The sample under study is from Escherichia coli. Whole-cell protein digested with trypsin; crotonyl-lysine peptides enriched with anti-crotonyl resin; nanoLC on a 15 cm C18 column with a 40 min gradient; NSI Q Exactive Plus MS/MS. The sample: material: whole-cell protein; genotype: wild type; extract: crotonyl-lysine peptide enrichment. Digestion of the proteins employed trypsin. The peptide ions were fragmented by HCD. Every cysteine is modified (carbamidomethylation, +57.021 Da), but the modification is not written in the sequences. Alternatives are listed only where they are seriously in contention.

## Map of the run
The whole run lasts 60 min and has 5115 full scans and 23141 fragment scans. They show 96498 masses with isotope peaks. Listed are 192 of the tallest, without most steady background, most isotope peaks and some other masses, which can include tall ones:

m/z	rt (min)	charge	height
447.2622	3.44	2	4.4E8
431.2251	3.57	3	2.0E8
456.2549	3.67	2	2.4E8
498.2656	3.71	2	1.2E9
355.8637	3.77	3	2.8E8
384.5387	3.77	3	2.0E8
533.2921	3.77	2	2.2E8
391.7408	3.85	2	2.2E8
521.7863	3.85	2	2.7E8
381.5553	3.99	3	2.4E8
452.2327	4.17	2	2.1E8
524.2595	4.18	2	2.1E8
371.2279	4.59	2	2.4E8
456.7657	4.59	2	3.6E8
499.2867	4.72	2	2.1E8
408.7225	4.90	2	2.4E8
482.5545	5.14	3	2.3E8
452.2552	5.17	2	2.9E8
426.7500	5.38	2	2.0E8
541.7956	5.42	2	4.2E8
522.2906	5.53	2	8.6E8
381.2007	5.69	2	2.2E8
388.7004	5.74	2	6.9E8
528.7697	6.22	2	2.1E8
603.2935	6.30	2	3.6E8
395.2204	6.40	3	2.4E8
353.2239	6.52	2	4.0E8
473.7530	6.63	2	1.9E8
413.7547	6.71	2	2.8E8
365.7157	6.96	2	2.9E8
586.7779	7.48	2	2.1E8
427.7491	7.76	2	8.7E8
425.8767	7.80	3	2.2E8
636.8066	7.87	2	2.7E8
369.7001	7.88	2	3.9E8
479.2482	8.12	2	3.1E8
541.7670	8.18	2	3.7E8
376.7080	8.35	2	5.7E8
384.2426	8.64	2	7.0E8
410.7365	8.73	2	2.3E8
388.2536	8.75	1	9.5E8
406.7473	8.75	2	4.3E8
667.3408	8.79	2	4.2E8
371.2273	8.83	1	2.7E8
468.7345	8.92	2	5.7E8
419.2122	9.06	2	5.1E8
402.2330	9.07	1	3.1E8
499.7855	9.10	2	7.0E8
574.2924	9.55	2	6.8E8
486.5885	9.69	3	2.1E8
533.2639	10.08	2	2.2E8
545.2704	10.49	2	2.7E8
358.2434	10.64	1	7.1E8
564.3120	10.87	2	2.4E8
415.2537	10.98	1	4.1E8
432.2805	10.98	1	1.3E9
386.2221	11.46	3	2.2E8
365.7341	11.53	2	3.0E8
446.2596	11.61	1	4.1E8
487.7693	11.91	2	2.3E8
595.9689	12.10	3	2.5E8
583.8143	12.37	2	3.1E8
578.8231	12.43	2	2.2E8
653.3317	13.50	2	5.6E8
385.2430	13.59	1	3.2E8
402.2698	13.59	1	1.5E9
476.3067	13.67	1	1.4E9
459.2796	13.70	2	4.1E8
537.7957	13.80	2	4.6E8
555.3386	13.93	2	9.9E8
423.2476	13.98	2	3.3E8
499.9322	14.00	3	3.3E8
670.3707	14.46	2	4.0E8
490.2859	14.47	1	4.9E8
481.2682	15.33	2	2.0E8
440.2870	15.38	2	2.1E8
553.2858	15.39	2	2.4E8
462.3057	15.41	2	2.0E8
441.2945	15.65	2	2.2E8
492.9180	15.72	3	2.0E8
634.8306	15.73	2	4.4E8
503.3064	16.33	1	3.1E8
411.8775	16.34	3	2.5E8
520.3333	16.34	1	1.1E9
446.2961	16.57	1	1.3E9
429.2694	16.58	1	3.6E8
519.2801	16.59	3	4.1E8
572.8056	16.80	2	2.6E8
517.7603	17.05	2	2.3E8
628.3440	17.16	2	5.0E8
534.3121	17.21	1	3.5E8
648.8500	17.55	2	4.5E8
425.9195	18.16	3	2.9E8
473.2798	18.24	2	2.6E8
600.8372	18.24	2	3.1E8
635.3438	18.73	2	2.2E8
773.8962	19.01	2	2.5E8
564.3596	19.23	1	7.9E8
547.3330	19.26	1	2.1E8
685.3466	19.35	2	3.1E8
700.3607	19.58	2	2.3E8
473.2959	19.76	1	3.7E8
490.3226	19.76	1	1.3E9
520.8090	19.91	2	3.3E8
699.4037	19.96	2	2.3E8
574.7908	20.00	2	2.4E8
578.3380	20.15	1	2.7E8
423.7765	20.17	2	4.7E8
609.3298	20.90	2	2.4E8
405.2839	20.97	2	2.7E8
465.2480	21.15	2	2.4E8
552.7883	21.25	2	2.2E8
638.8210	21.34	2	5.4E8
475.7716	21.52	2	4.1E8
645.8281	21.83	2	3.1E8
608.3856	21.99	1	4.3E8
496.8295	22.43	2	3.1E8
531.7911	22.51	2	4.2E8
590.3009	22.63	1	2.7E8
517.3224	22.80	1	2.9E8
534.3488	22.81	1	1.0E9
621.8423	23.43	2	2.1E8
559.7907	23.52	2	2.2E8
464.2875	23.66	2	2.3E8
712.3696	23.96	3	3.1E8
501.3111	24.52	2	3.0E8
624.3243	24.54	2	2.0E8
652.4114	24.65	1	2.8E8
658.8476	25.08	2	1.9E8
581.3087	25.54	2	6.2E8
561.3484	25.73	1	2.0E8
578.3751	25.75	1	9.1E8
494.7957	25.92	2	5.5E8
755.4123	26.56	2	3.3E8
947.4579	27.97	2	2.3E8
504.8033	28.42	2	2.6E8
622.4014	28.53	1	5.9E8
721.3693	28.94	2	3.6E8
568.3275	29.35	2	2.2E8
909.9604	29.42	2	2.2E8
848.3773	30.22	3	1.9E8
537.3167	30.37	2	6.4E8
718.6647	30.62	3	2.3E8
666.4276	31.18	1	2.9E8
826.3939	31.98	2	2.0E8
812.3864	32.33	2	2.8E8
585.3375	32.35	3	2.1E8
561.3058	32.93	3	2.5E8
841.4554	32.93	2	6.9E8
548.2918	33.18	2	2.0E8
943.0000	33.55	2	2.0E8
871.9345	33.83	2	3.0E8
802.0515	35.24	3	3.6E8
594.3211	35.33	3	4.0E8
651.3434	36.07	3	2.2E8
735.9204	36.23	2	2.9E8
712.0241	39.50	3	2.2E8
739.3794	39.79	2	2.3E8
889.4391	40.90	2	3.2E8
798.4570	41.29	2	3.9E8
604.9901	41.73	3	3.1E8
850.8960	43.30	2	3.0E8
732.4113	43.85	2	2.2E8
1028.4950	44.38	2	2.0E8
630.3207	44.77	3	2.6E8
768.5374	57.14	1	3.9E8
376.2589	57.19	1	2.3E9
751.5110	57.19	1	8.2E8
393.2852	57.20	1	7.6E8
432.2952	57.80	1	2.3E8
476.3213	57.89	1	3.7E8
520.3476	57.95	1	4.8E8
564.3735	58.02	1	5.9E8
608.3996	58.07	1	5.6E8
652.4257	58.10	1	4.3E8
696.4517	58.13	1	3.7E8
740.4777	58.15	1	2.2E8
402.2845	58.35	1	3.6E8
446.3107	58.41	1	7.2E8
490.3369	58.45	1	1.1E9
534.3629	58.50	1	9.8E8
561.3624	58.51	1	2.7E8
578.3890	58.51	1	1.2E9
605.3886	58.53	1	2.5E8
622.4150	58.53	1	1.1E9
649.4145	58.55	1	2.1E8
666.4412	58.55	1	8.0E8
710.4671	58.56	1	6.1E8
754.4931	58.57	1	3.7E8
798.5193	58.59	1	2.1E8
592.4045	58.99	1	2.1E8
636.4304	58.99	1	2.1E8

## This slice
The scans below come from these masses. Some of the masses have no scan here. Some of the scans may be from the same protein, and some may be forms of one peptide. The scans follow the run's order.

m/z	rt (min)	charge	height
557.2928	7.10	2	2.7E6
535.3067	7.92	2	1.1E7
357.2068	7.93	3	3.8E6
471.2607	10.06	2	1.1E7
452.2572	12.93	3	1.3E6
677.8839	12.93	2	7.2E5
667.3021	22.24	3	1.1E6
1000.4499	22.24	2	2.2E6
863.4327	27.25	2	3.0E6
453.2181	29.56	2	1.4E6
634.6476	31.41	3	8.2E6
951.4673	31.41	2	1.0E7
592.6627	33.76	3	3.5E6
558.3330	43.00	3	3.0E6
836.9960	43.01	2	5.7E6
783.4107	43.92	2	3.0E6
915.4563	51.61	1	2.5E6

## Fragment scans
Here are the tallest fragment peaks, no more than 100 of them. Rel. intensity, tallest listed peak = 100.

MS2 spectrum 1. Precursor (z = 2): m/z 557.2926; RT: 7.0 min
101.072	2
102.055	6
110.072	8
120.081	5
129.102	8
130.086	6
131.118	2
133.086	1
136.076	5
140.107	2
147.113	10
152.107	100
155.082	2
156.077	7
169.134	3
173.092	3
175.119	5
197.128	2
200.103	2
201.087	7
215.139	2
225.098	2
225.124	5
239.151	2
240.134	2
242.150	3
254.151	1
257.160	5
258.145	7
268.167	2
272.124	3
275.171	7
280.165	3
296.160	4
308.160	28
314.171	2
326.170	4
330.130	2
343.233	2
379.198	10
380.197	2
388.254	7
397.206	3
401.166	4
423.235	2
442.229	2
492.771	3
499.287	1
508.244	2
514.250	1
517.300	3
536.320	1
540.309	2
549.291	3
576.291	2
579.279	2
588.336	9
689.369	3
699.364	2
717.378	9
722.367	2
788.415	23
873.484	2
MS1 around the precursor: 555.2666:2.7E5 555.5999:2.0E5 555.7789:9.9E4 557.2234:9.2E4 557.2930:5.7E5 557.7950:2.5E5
Fragment annotation: 147.113 [y1], 275.171 [y2], 388.254 [y3], 517.300 [y4], 588.336 [y5], 717.378 [y6], 788.415 [y7], 492.771 [y8^2], 326.170 [b2], 397.206 [b3], 129.102 [y1-H2O], 130.086 [y1-NH3], 257.160 [y2-H2O], 258.145 [y2-NH3], 499.287 [y4-H2O], 699.364 [y6-H2O], 308.160 [b2-H2O], 379.198 [b3-H2O], 508.244 [b4-H2O], 579.279 [b5-H2O], 102.055 [a1], 272.124 [int AEA], 296.160 [int AEL-H2O], 314.171 [int AEL], 330.130 [int EAE], 401.166 [int AEAE], 442.229 [int AELQ], 101.072 [immonium Q]
Leading candidate: EK[Crotonyl]AEAELQK (confidence 99%)
Source protein: Lon protease (lon, P0A9M0)

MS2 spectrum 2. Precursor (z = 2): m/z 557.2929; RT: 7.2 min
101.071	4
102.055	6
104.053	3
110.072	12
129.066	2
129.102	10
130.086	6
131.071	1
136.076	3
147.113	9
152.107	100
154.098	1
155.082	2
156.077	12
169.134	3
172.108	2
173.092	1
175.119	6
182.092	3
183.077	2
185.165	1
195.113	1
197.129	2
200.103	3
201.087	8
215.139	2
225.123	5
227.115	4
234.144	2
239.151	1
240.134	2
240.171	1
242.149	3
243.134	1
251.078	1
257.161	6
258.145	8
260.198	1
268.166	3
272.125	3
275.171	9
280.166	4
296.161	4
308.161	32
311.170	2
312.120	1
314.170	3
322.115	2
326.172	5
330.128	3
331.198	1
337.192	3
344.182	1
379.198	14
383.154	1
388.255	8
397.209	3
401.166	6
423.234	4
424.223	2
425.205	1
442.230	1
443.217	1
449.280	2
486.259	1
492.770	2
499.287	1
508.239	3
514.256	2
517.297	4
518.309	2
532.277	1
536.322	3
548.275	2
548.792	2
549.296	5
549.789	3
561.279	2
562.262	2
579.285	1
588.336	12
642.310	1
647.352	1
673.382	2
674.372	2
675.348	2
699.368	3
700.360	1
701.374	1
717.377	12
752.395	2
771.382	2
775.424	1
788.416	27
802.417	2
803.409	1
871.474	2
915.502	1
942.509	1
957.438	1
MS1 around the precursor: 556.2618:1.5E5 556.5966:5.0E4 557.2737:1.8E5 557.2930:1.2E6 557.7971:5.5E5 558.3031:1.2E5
Same precursor as scan 1 and at about the same time. Shared peaks include that scan's y1, y2, y3, y4, y5, y6, y7 and y8^2.
Fragment annotation: 147.113 [y1], 275.171 [y2], 388.255 [y3], 517.297 [y4], 588.336 [y5], 717.377 [y6], 788.416 [y7], 492.770 [y8^2], 326.172 [b2], 397.209 [b3], 129.102 [y1-H2O], 130.086 [y1-NH3], 257.161 [y2-H2O], 258.145 [y2-NH3], 499.287 [y4-H2O], 699.368 [y6-H2O], 700.360 [y6-NH3], 771.382 [y7-NH3], 308.161 [b2-H2O], 379.198 [b3-H2O], 508.239 [b4-H2O], 102.055 [a1], 272.125 [int AEA], 296.161 [int AEL-H2O], 312.120 [int EAE-H2O], 314.170 [int AEL], 330.128 [int EAE], 401.166 [int AEAE], 442.230 [int AELQ], 443.217 [int EAEL], 101.071 [immonium Q]
Leading candidate: EK[Crotonyl]AEAELQK (confidence 99%)
Source protein: Lon protease (lon, P0A9M0)

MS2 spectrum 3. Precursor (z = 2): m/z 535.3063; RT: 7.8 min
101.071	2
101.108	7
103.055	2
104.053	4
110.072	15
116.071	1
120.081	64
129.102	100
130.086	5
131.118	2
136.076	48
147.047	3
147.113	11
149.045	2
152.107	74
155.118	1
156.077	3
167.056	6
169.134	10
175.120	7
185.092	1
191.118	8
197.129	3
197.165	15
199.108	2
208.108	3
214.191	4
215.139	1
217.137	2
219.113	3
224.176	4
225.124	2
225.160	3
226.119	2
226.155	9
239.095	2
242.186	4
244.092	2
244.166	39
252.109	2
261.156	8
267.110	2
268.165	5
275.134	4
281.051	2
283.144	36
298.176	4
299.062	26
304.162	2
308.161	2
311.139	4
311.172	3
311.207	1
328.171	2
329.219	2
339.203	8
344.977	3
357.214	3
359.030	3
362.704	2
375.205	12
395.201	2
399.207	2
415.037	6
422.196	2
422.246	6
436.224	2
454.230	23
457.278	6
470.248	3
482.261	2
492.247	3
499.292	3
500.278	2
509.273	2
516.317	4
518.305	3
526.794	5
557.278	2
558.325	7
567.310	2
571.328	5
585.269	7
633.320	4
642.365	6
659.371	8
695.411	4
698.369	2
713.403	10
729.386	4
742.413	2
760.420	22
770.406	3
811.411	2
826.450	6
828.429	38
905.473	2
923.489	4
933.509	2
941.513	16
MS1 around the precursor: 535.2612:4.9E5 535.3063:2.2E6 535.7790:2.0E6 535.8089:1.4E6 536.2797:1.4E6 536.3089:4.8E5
Fragment annotation: 147.113 [y1], 244.166 [y2], 375.205 [y3], 571.328 [y4], 642.365 [y5], 713.403 [y6], 828.429 [y7], 941.513 [y8], 242.186 [b2], 357.214 [b3], 499.292 [b5], 695.411 [b6], 826.450 [b7], 129.102 [y1-H2O], 130.086 [y1-NH3], 226.155 [y2-H2O], 224.176 [b2-H2O], 225.160 [b2-NH3], 339.203 [b3-H2O], 482.261 [b5-NH3], 101.108 [a1], 214.191 [a2], 329.219 [a3], 526.794 [precursor-NH3^2], 399.207 [int AK[Crotonyl]M], 454.230 [int DAAK[Crotonyl]], 104.053 [immonium M]
Leading candidate: KIDAAK[Crotonyl]MPK (confidence 99%)
Source protein: Lon protease (lon, P0A9M0)

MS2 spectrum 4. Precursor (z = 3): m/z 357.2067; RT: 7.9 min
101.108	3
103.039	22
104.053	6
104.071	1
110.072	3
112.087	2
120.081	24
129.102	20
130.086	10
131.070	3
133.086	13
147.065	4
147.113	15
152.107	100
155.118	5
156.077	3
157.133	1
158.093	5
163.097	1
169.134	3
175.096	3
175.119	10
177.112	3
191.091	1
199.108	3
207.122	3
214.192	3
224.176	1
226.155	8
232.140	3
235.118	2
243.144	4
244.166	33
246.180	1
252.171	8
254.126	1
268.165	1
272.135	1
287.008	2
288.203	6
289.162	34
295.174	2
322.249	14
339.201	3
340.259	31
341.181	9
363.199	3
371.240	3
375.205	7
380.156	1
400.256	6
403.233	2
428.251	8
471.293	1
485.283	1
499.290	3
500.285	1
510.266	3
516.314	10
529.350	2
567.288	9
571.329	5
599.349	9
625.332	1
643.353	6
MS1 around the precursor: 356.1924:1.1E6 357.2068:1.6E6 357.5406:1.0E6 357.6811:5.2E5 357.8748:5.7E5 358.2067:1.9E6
Same neutral mass as scan 3, at another charge and at about the same time. Recurring here: that scan's b5, y1, y2, y3 and y4.
Fragment annotation: 147.113 [y1], 244.166 [y2], 375.205 [y3], 571.329 [y4], 428.251 [b4], 499.290 [b5], 129.102 [y1-H2O], 130.086 [y1-NH3], 226.155 [y2-H2O], 625.332 [y5-NH3], 224.176 [b2-H2O], 339.201 [b3-H2O], 101.108 [a1], 214.192 [a2], 400.256 [a4], 471.293 [a5], 104.053 [immonium M]
Leading candidate: KIDAAK[Crotonyl]MPK (confidence 99%)
Source protein: Lon protease (lon, P0A9M0)

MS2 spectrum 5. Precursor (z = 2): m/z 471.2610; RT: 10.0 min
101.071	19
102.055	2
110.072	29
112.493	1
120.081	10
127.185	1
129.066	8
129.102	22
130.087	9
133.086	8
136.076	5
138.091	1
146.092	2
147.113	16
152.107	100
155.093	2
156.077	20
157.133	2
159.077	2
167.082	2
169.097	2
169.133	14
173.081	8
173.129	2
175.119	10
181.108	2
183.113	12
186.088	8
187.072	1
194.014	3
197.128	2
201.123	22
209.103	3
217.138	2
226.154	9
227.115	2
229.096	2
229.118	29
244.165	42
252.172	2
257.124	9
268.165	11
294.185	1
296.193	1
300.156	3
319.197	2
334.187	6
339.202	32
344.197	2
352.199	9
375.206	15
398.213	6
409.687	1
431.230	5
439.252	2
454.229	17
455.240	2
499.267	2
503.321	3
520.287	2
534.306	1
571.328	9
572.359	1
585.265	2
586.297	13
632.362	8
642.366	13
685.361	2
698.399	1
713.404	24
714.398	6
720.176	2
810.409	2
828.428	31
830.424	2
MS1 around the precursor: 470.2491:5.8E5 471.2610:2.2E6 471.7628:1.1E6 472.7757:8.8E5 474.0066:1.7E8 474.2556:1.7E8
Against scan 3, the neutral mass is about 128.09 Da lighter. The peaks in common include that scan's y1, y2, y3, y4, y5, y6 and y7. Shifted by that mass: that scan's b3 to 229.118 (b2 here).
Fragment annotation: 147.113 [y1], 244.165 [y2], 375.206 [y3], 571.328 [y4], 642.366 [y5], 713.404 [y6], 828.428 [y7], 229.118 [b2], 300.156 [b3], 398.213 [b7^2], 129.102 [y1-H2O], 130.087 [y1-NH3], 226.154 [y2-H2O], 810.409 [y7-H2O], 201.123 [a2], 339.202 [int AAK[Crotonyl]], 454.229 [int DAAK[Crotonyl]]
Leading candidate: IDAAK[Crotonyl]MPK (confidence 99%)
Source protein: Lon protease (lon, P0A9M0)

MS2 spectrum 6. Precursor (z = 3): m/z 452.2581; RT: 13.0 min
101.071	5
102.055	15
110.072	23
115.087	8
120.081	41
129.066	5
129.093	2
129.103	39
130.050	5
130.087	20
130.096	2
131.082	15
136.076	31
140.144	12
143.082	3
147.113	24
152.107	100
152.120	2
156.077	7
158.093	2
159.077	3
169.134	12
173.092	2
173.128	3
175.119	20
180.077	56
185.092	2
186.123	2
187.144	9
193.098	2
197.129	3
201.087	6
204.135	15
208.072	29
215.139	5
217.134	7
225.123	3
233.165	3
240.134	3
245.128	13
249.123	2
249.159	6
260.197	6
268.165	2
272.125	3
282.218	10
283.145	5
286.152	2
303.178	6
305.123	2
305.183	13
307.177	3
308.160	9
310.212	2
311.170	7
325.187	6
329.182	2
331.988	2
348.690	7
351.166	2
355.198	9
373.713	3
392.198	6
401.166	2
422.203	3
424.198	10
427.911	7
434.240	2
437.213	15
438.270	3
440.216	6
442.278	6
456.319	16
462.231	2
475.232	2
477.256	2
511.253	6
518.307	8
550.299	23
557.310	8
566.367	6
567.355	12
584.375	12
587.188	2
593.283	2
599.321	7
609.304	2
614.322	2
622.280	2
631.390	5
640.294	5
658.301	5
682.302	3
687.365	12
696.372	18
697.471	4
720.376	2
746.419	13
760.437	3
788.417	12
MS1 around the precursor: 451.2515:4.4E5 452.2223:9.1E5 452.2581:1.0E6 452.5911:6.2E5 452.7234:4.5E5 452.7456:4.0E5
Fragment annotation: 147.113 [y1], 260.197 [y2], 456.319 [y3], 584.375 [y4], 329.182 [b3], 658.301 [b6], 129.103 [y1-H2O], 130.087 [y1-NH3], 566.367 [y4-H2O], 567.355 [y4-NH3], 240.134 [b2-H2O], 311.170 [b3-H2O], 440.216 [b4-H2O], 511.253 [b5-H2O], 640.294 [b6-H2O], 102.055 [a1], 101.071 [immonium Q]
Leading candidate: EKAEAELQK[Crotonyl]LK (confidence 99%)
Source protein: Lon protease (lon, P0A9M0)

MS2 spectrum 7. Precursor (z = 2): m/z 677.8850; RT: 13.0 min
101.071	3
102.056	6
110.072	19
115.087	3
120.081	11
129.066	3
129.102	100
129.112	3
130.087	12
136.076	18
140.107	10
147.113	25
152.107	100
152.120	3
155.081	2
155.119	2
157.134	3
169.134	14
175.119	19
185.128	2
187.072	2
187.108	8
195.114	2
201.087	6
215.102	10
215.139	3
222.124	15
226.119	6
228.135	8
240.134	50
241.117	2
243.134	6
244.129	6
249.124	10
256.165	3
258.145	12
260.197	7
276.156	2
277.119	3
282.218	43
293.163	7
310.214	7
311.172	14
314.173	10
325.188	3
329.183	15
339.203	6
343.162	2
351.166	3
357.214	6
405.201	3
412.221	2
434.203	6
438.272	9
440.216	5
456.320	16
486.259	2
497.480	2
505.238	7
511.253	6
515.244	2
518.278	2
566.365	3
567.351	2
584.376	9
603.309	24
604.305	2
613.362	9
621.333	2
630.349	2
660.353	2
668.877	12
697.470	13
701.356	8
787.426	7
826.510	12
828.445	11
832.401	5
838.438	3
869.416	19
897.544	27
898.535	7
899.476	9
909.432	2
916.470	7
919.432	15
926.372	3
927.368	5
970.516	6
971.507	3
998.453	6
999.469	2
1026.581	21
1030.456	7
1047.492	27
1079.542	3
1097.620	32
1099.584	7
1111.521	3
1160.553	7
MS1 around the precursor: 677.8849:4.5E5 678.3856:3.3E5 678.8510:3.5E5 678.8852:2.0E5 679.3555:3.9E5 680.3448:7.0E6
Same neutral mass as scan 6, in a different charge state and at about the same time. The peaks in common include scan 6's b3, y1, y2, y3 and y4.
Fragment annotation: 147.113 [y1], 260.197 [y2], 456.320 [y3], 584.376 [y4], 826.510 [y6], 897.544 [y7], 1026.581 [y8], 1097.620 [y9], 613.362 [y10^2], 258.145 [b2], 329.183 [b3], 129.102 [y1-H2O], 130.087 [y1-NH3], 566.365 [y4-H2O], 567.351 [y4-NH3], 240.134 [b2-H2O], 241.117 [b2-NH3], 311.172 [b3-H2O], 440.216 [b4-H2O], 511.253 [b5-H2O], 102.056 [a1], 668.877 [precursor-H2O^2], 314.173 [int AEL], 438.272 [int LQK[Crotonyl]], 101.071 [immonium Q]
Leading candidate: EKAEAELQK[Crotonyl]LK (confidence 99%)
Source protein: Lon protease (lon, P0A9M0)

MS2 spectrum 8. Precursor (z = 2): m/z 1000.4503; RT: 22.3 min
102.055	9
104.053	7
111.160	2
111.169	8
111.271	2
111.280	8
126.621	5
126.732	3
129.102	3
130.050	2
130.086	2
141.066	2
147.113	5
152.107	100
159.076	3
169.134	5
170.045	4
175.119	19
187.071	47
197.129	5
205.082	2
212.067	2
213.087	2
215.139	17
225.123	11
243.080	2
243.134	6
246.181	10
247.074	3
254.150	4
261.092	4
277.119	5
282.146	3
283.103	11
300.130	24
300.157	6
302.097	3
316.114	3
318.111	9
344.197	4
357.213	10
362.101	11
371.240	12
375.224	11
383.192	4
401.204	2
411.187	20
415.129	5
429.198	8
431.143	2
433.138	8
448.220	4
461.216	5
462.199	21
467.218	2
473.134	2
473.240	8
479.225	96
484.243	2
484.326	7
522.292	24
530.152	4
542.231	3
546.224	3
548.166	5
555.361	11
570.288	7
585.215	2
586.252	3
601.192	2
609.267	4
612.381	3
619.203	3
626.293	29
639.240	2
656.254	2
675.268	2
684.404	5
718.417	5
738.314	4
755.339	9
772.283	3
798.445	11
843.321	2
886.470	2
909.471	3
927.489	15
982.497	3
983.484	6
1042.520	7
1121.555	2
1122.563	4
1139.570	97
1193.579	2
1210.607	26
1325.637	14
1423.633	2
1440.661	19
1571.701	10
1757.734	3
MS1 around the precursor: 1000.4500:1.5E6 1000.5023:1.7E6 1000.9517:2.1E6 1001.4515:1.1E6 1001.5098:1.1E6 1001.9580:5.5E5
Fragment annotation: 175.119 [y1], 371.240 [y2], 484.326 [y3], 555.361 [y4], 684.404 [y5], 798.445 [y6], 927.489 [y7], 1042.520 [y8], 1139.570 [y9], 570.288 [y9^2], 1210.607 [y10], 1325.637 [y11], 1440.661 [y12], 1571.701 [y13], 243.134 [b2], 300.157 [b3], 429.198 [b4], 675.268 [b6], 909.471 [y7-H2O], 1121.555 [y9-H2O], 1193.579 [y10-NH3], 1423.633 [y12-NH3], 225.123 [b2-H2O], 282.146 [b3-H2O], 411.187 [b4-H2O], 542.231 [b5-H2O], 772.283 [b7-H2O], 843.321 [b8-H2O], 102.055 [a1], 215.139 [a2], 401.204 [a4], 302.097 [int DDA], 318.111 [int GEM], 362.101 [int MDD], 433.138 [int GEMD], 585.215 [int PDENE], 656.254 [int PDENEA], 104.053 [immonium M]
Leading candidate: ELGEMDDAPDENEALK[Crotonyl]R (confidence 99%)
Source protein: Lon protease (lon, P0A9M0)

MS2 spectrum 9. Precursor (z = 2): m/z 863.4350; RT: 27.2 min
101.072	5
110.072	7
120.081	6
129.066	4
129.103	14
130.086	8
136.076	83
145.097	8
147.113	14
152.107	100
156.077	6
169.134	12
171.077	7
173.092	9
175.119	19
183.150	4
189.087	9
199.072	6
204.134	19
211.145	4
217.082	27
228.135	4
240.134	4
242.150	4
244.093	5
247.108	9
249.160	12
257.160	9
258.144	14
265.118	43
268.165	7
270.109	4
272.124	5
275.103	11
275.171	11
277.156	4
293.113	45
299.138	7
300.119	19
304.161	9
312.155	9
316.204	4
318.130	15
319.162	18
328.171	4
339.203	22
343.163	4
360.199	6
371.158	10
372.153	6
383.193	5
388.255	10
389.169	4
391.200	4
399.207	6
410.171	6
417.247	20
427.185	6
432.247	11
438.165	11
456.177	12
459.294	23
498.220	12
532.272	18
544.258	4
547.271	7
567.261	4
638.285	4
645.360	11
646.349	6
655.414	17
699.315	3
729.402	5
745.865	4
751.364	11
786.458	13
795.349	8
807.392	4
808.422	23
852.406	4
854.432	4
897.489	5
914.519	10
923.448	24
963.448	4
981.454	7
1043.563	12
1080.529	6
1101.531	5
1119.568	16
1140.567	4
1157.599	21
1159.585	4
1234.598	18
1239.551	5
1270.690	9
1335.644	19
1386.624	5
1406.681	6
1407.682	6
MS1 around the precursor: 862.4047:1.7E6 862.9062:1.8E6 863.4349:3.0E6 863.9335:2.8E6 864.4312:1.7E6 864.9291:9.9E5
Fragment annotation: 147.113 [y1], 275.171 [y2], 388.255 [y3], 459.294 [y4], 655.414 [y5], 786.458 [y6], 914.519 [y7], 1043.563 [y8], 1157.599 [y9], 1270.690 [y10], 293.113 [b2], 456.177 [b3], 129.103 [y1-H2O], 130.086 [y1-NH3], 257.160 [y2-H2O], 258.144 [y2-NH3], 897.489 [y7-NH3], 1140.567 [y9-NH3], 275.103 [b2-H2O], 438.165 [b3-H2O], 265.118 [a2], 854.432 [precursor-H2O^2], 372.153 [int NEQ], 391.200 [int YLN], 399.207 [int MK[Crotonyl]A], 101.072 [immonium Q], 136.076 [immonium Y]
Leading candidate: EYYLNEQMK[Crotonyl]AIQK (confidence 90%)
Source protein: Lon protease (lon, P0A9M0)

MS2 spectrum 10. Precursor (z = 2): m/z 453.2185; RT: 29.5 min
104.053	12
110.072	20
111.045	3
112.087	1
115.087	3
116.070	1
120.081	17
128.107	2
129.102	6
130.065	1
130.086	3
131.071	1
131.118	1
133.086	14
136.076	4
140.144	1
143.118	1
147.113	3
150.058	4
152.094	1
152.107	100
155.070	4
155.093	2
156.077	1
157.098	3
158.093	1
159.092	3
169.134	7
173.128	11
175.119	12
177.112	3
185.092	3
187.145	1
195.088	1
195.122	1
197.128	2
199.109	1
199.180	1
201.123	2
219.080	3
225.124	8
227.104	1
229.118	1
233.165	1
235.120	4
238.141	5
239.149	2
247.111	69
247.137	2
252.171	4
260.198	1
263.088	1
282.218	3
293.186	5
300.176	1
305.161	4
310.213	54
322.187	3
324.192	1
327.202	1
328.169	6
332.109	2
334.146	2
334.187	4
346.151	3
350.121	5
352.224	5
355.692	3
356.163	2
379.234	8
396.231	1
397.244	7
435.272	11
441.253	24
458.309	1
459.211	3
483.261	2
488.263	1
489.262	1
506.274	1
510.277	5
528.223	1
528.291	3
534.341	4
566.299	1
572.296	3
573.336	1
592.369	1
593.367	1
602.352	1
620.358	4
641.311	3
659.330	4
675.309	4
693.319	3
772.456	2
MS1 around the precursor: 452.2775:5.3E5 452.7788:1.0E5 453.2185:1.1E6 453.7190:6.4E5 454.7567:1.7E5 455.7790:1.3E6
Fragment annotation: 150.058 [y1], 247.111 [y2], 334.146 [y3], 310.213 [b2], 441.253 [b3], 572.296 [b4], 659.330 [b5], 293.186 [b2-NH3], 641.311 [b5-H2O], 282.218 [a2], 332.109 [int MMS-H2O], 350.121 [int MMS], 459.211 [int K[Crotonyl]MM], 104.053 [immonium M]
Leading candidate: LK[Crotonyl]MMSPM (confidence 90%)
Source protein: Lon protease (lon, P0A9M0)

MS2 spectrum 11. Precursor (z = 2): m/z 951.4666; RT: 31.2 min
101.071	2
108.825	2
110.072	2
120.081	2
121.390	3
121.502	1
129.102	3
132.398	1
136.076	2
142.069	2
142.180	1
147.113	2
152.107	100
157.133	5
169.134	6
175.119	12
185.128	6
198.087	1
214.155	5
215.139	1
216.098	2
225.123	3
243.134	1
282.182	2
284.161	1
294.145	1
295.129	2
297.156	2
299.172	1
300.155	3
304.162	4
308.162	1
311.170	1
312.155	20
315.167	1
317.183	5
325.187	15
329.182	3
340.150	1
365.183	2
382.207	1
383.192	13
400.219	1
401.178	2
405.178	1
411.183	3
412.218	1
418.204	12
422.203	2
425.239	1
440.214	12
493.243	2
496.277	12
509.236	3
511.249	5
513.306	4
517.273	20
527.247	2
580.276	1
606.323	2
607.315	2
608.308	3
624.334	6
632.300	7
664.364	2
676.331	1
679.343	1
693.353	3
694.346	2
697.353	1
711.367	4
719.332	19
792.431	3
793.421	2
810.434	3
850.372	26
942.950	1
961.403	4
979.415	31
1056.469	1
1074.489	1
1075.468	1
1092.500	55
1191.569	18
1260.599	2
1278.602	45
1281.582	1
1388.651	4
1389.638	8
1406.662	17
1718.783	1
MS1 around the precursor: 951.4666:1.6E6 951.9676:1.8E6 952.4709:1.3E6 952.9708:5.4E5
Fragment annotation: 175.119 [y1], 304.162 [y2], 418.204 [y3], 517.273 [y4], 632.300 [y5], 719.332 [y6], 850.372 [y7], 979.415 [y8], 1092.500 [y9], 1191.569 [y10], 1278.602 [y11], 1406.662 [y12], 185.128 [b2], 300.155 [b3], 496.277 [b4], 624.334 [b5], 711.367 [b6], 810.434 [b7], 401.178 [y3-NH3], 961.403 [y8-H2O], 1074.489 [y9-H2O], 1075.468 [y9-NH3], 1260.599 [y11-H2O], 1388.651 [y12-H2O], 1389.638 [y12-NH3], 606.323 [b5-H2O], 693.353 [b6-H2O], 694.346 [b6-NH3], 792.431 [b7-H2O], 157.133 [a2], 942.950 [precursor-NH3^2], 198.087 [int QS-H2O], 215.139 [int LE-CO], 216.098 [int QS], 225.123 [int LE-H2O], 243.134 [int LE], 284.161 [int DK[Crotonyl]-CO], 297.156 [int QSV-H2O], 312.155 [int DK[Crotonyl]], 315.167 [int QSV], 325.187 [int K[Crotonyl]Q], 383.192 [int ADK[Crotonyl]], 412.218 [int K[Crotonyl]QS], 440.214 [int DK[Crotonyl]Q], 511.249 [int ADK[Crotonyl]Q], 527.247 [int DK[Crotonyl]QS], 101.071 [immonium Q]
Leading candidate: LADK[Crotonyl]QSVLEMSDVNER (confidence 99%)
Source protein: Lon protease (lon, P0A9M0)

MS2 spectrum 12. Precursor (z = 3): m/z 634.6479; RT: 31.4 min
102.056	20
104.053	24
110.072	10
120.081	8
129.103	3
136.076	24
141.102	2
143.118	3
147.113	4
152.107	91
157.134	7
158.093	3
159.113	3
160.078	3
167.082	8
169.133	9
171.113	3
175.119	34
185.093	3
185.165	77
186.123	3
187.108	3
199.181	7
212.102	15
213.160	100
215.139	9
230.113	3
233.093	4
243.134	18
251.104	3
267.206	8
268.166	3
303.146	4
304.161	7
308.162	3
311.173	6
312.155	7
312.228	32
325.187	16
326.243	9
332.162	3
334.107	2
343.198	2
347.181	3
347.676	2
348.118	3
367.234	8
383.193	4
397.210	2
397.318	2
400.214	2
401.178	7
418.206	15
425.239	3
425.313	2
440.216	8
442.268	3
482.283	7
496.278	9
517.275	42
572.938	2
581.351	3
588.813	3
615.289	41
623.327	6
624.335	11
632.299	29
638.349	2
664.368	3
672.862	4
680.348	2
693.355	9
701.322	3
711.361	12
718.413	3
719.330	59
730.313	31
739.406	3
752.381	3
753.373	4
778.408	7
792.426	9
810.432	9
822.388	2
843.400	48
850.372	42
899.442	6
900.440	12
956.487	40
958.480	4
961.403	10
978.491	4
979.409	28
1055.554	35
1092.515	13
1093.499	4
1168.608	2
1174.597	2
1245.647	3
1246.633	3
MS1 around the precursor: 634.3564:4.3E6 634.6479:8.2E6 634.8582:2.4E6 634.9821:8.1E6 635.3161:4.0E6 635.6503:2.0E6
Same neutral mass as scan 11, in a different charge state and at about the same time. Shared peaks include that scan's y2, y3, y4, y5, y6, y7, y8 and y9.
Fragment annotation: 175.119 [y1], 304.161 [y2], 418.206 [y3], 517.275 [y4], 632.299 [y5], 719.330 [y6], 850.372 [y7], 979.409 [y8], 1092.515 [y9], 496.278 [b4], 624.335 [b5], 711.361 [b6], 810.432 [b7], 158.093 [y1-NH3], 401.178 [y3-NH3], 701.322 [y6-H2O], 961.403 [y8-H2O], 693.355 [b6-H2O], 347.181 [b6-H2O^2], 347.676 [b6-NH3^2], 792.426 [b7-H2O], 397.210 [b7-NH3^2], 157.134 [a2], 334.107 [int MSD], 383.193 [int ADK[Crotonyl]], 440.216 [int DK[Crotonyl]Q], 102.056 [immonium E], 104.053 [immonium M]
Leading candidate: LADK[Crotonyl]QSVLEMSDVNER (confidence 99%)
Source protein: Lon protease (lon, P0A9M0)

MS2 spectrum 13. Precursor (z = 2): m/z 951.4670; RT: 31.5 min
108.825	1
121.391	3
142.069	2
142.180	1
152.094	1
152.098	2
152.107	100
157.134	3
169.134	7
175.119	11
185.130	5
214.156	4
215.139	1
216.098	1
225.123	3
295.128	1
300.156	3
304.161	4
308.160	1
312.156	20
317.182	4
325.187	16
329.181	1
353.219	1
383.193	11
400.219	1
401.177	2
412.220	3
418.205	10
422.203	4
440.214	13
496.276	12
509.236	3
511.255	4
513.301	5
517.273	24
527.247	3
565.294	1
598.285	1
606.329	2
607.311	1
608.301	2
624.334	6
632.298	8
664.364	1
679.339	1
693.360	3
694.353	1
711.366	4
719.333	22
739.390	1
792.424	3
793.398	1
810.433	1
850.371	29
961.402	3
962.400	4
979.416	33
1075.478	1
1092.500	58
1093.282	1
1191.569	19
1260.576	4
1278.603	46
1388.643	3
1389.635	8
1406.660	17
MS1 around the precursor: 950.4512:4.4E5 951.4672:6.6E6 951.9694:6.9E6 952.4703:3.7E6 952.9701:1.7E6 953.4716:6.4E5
The same precursor as scan 11 and at about the same time. The peaks in common include that scan's y5, y6, y7, y8, y9, y10, y11 and y12.
Fragment annotation: 175.119 [y1], 304.161 [y2], 418.205 [y3], 517.273 [y4], 632.298 [y5], 719.333 [y6], 850.371 [y7], 979.416 [y8], 1092.500 [y9], 1191.569 [y10], 1278.603 [y11], 1406.660 [y12], 185.130 [b2], 300.156 [b3], 496.276 [b4], 624.334 [b5], 711.366 [b6], 810.433 [b7], 401.177 [y3-NH3], 961.402 [y8-H2O], 1075.478 [y9-NH3], 1260.576 [y11-H2O], 1388.643 [y12-H2O], 1389.635 [y12-NH3], 606.329 [b5-H2O], 607.311 [b5-NH3], 693.360 [b6-H2O], 792.424 [b7-H2O], 157.134 [a2], 216.098 [int QS], 312.156 [int DK[Crotonyl]], 325.187 [int K[Crotonyl]Q], 383.193 [int ADK[Crotonyl]], 412.220 [int K[Crotonyl]QS], 440.214 [int DK[Crotonyl]Q], 511.255 [int ADK[Crotonyl]Q], 527.247 [int DK[Crotonyl]QS], 962.400 [y8-H2O 13C]
Leading candidate: LADK[Crotonyl]QSVLEMSDVNER (confidence 99%)
Source protein: Lon protease (lon, P0A9M0)

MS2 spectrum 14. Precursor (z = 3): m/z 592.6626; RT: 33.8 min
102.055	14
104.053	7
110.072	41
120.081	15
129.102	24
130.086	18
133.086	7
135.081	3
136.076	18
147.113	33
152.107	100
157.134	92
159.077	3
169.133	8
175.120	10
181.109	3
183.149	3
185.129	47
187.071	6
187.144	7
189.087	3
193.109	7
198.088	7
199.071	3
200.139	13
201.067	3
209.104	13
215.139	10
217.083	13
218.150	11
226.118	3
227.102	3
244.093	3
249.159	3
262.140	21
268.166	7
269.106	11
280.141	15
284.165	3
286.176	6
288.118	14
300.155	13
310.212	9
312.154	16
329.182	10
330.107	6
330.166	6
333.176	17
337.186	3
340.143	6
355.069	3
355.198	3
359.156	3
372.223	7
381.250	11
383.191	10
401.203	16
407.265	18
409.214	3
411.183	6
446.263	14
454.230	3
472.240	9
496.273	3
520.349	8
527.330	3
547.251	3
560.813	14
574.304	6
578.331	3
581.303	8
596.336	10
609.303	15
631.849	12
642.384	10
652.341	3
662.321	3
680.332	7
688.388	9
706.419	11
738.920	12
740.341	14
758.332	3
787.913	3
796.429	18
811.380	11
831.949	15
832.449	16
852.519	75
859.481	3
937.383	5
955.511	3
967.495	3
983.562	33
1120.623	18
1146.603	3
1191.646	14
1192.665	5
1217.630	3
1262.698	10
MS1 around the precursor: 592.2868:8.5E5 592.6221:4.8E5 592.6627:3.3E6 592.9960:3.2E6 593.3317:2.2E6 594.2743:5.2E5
Fragment annotation: 147.113 [y1], 262.140 [y2], 333.176 [y3], 446.263 [y4], 642.384 [y5], 852.519 [y7], 983.562 [y8], 1120.623 [y9], 560.813 [y9^2], 1191.646 [y10], 596.336 [y10^2], 1262.698 [y11], 631.849 [y11^2], 688.388 [y12^2], 738.920 [y13^2], 796.429 [y14^2], 831.949 [y15^2], 185.129 [b2], 300.155 [b3], 401.203 [b4], 129.102 [y1-H2O], 130.086 [y1-NH3], 787.913 [y14-NH3^2], 383.191 [b4-H2O], 496.273 [b5-H2O], 157.134 [a2], 159.077 [int AD-CO], 181.109 [int AH-CO], 187.071 [int AD], 187.144 [int TI-CO], 189.087 [int DT-CO], 199.071 [int DT-H2O], 209.104 [int AH], 215.139 [int TI], 217.083 [int DT], 268.166 [int TIA-H2O], 269.106 [int HM], 280.141 [int AAH], 286.176 [int TIA], 288.118 [int ADT], 310.212 [int LK[Crotonyl]], 312.154 [int DTI-H2O], 330.166 [int DTI], 340.143 [int AHM], 381.250 [int K[Crotonyl]LA], 407.265 [int PLK[Crotonyl]], 411.183 [int AAHM], 520.349 [int PLK[Crotonyl]L], 104.053 [immonium M], 110.072 [immonium H], 832.449 [y15^2 13C]
Leading candidate: LADTIAAHMPLK[Crotonyl]LADK (confidence 99%)
Source protein: Lon protease (lon, P0A9M0)

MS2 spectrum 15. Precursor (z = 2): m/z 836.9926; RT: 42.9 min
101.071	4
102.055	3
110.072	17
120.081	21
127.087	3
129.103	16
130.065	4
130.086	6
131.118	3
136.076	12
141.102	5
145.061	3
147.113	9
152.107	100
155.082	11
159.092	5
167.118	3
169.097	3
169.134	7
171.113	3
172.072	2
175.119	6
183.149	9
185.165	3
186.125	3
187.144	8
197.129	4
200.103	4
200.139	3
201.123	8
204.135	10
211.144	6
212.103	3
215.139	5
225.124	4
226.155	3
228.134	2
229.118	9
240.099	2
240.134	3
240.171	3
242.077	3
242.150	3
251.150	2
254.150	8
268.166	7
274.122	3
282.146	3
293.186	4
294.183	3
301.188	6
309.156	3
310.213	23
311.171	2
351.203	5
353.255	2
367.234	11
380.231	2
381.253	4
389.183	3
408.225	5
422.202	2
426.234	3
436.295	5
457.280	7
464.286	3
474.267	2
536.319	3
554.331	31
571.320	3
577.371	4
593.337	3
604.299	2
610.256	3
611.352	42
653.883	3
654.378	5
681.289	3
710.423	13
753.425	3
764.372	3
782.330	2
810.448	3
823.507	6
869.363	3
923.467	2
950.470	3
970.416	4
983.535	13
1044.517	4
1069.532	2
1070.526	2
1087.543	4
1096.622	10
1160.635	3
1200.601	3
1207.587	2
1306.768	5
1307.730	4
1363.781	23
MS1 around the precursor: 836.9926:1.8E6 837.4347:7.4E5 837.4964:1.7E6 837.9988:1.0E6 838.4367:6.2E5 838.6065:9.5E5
Fragment annotation: 147.113 [y1], 204.135 [y2], 457.280 [y5], 554.331 [y6], 611.352 [y7], 710.423 [y8], 823.507 [y9], 983.535 [y10], 1096.622 [y11], 1306.768 [y13], 653.883 [y13^2], 1363.781 [y14], 310.213 [b2], 367.234 [b3], 464.286 [b4], 577.371 [b5], 129.103 [y1-H2O], 130.086 [y1-NH3], 186.125 [y2-H2O], 293.186 [b2-NH3], 436.295 [a4], 254.150 [int VGP], 268.166 [int GPI], 309.156 [int GPPG], 311.171 [int PGVG], 351.203 [int K[Crotonyl]GP], 381.253 [int GPIL], 408.225 [int PPGVG]
Leading candidate: IK[Crotonyl]GPILCLVGPPGVGK (confidence 99%)
Source protein: Lon protease (lon, P0A9M0)

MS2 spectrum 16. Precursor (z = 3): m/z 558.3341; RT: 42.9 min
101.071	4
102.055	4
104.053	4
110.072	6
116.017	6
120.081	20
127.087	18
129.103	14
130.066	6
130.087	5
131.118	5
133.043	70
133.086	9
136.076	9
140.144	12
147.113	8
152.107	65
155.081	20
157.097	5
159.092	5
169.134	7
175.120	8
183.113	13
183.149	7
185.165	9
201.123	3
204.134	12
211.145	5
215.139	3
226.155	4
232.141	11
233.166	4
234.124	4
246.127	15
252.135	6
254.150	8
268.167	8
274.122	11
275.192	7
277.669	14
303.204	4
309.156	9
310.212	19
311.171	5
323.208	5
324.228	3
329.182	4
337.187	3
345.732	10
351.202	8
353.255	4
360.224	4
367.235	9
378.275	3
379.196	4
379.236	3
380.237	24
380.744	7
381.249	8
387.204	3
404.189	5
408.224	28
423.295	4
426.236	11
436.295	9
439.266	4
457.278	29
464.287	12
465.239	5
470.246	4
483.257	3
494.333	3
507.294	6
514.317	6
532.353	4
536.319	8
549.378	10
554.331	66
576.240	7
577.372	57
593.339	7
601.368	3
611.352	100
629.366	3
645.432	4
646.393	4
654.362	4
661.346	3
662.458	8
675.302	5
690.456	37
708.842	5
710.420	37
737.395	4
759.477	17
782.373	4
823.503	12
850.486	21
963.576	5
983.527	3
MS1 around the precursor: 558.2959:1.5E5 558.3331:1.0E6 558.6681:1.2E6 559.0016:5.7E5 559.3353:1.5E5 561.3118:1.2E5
The same neutral mass as scan 15, in a different charge state and at about the same time. The peaks in common include that scan's y1, y2, y5, y6, y7, y8, y9 and y10.
Fragment annotation: 147.113 [y1], 204.134 [y2], 303.204 [y3], 152.107 [y3^2], 360.224 [y4], 457.278 [y5], 554.331 [y6], 277.669 [y6^2], 611.352 [y7], 710.420 [y8], 823.503 [y9], 983.527 [y10], 310.212 [b2], 367.235 [b3], 464.287 [b4], 577.372 [b5], 690.456 [b6], 345.732 [b6^2], 850.486 [b7], 963.576 [b8], 129.103 [y1-H2O], 130.087 [y1-NH3], 436.295 [a4], 549.378 [a5], 662.458 [a6], 127.087 [int GP-CO], 155.081 [int GP], 157.097 [int VG], 183.149 [int PI-CO], 211.145 [int PI], 226.155 [int K[Crotonyl]G-CO], 246.127 [int LC-CO], 252.135 [int GPP], 254.150 [int K[Crotonyl]G], 268.167 [int GPI], 274.122 [int LC], 309.156 [int GPPG], 311.171 [int PGVG], 324.228 [int PIL], 351.202 [int K[Crotonyl]GP], 381.249 [int GPIL], 387.204 [int ILC], 408.224 [int PPGVG], 133.043 [immonium C(cam)]
Leading candidate: IK[Crotonyl]GPILCLVGPPGVGK (confidence 99%)
Source protein: Lon protease (lon, P0A9M0)

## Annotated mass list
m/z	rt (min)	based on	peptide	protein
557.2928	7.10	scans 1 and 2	EK[Crotonyl]AEAELQK	lon
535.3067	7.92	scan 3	KIDAAK[Crotonyl]MPK	lon
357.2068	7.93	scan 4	KIDAAK[Crotonyl]MPK	lon
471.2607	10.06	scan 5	IDAAK[Crotonyl]MPK	lon
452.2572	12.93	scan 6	EKAEAELQK[Crotonyl]LK	lon
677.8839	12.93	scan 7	EKAEAELQK[Crotonyl]LK	lon
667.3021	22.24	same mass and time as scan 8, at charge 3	ELGEMDDAPDENEALK[Crotonyl]R	lon
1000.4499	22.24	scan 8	ELGEMDDAPDENEALK[Crotonyl]R	lon
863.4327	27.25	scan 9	EYYLNEQMK[Crotonyl]AIQK	lon
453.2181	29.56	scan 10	LK[Crotonyl]MMSPM	lon
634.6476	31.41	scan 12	LADK[Crotonyl]QSVLEMSDVNER	lon
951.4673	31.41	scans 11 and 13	LADK[Crotonyl]QSVLEMSDVNER	lon
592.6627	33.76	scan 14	LADTIAAHMPLK[Crotonyl]LADK	lon
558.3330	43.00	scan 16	IK[Crotonyl]GPILCLVGPPGVGK	lon
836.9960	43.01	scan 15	IK[Crotonyl]GPILCLVGPPGVGK	lon
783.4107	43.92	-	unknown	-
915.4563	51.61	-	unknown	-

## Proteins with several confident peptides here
- Scans 1, 2, 3, 4, 5, 6, 7, 8, 9, 10, 11, 12, 13, 14, 15 and 16: 10 peptides of Lon protease (lon, P0A9M0). These scans cover residues 165-192, 227-265, 269-284 and 347-362 of its 784 residues.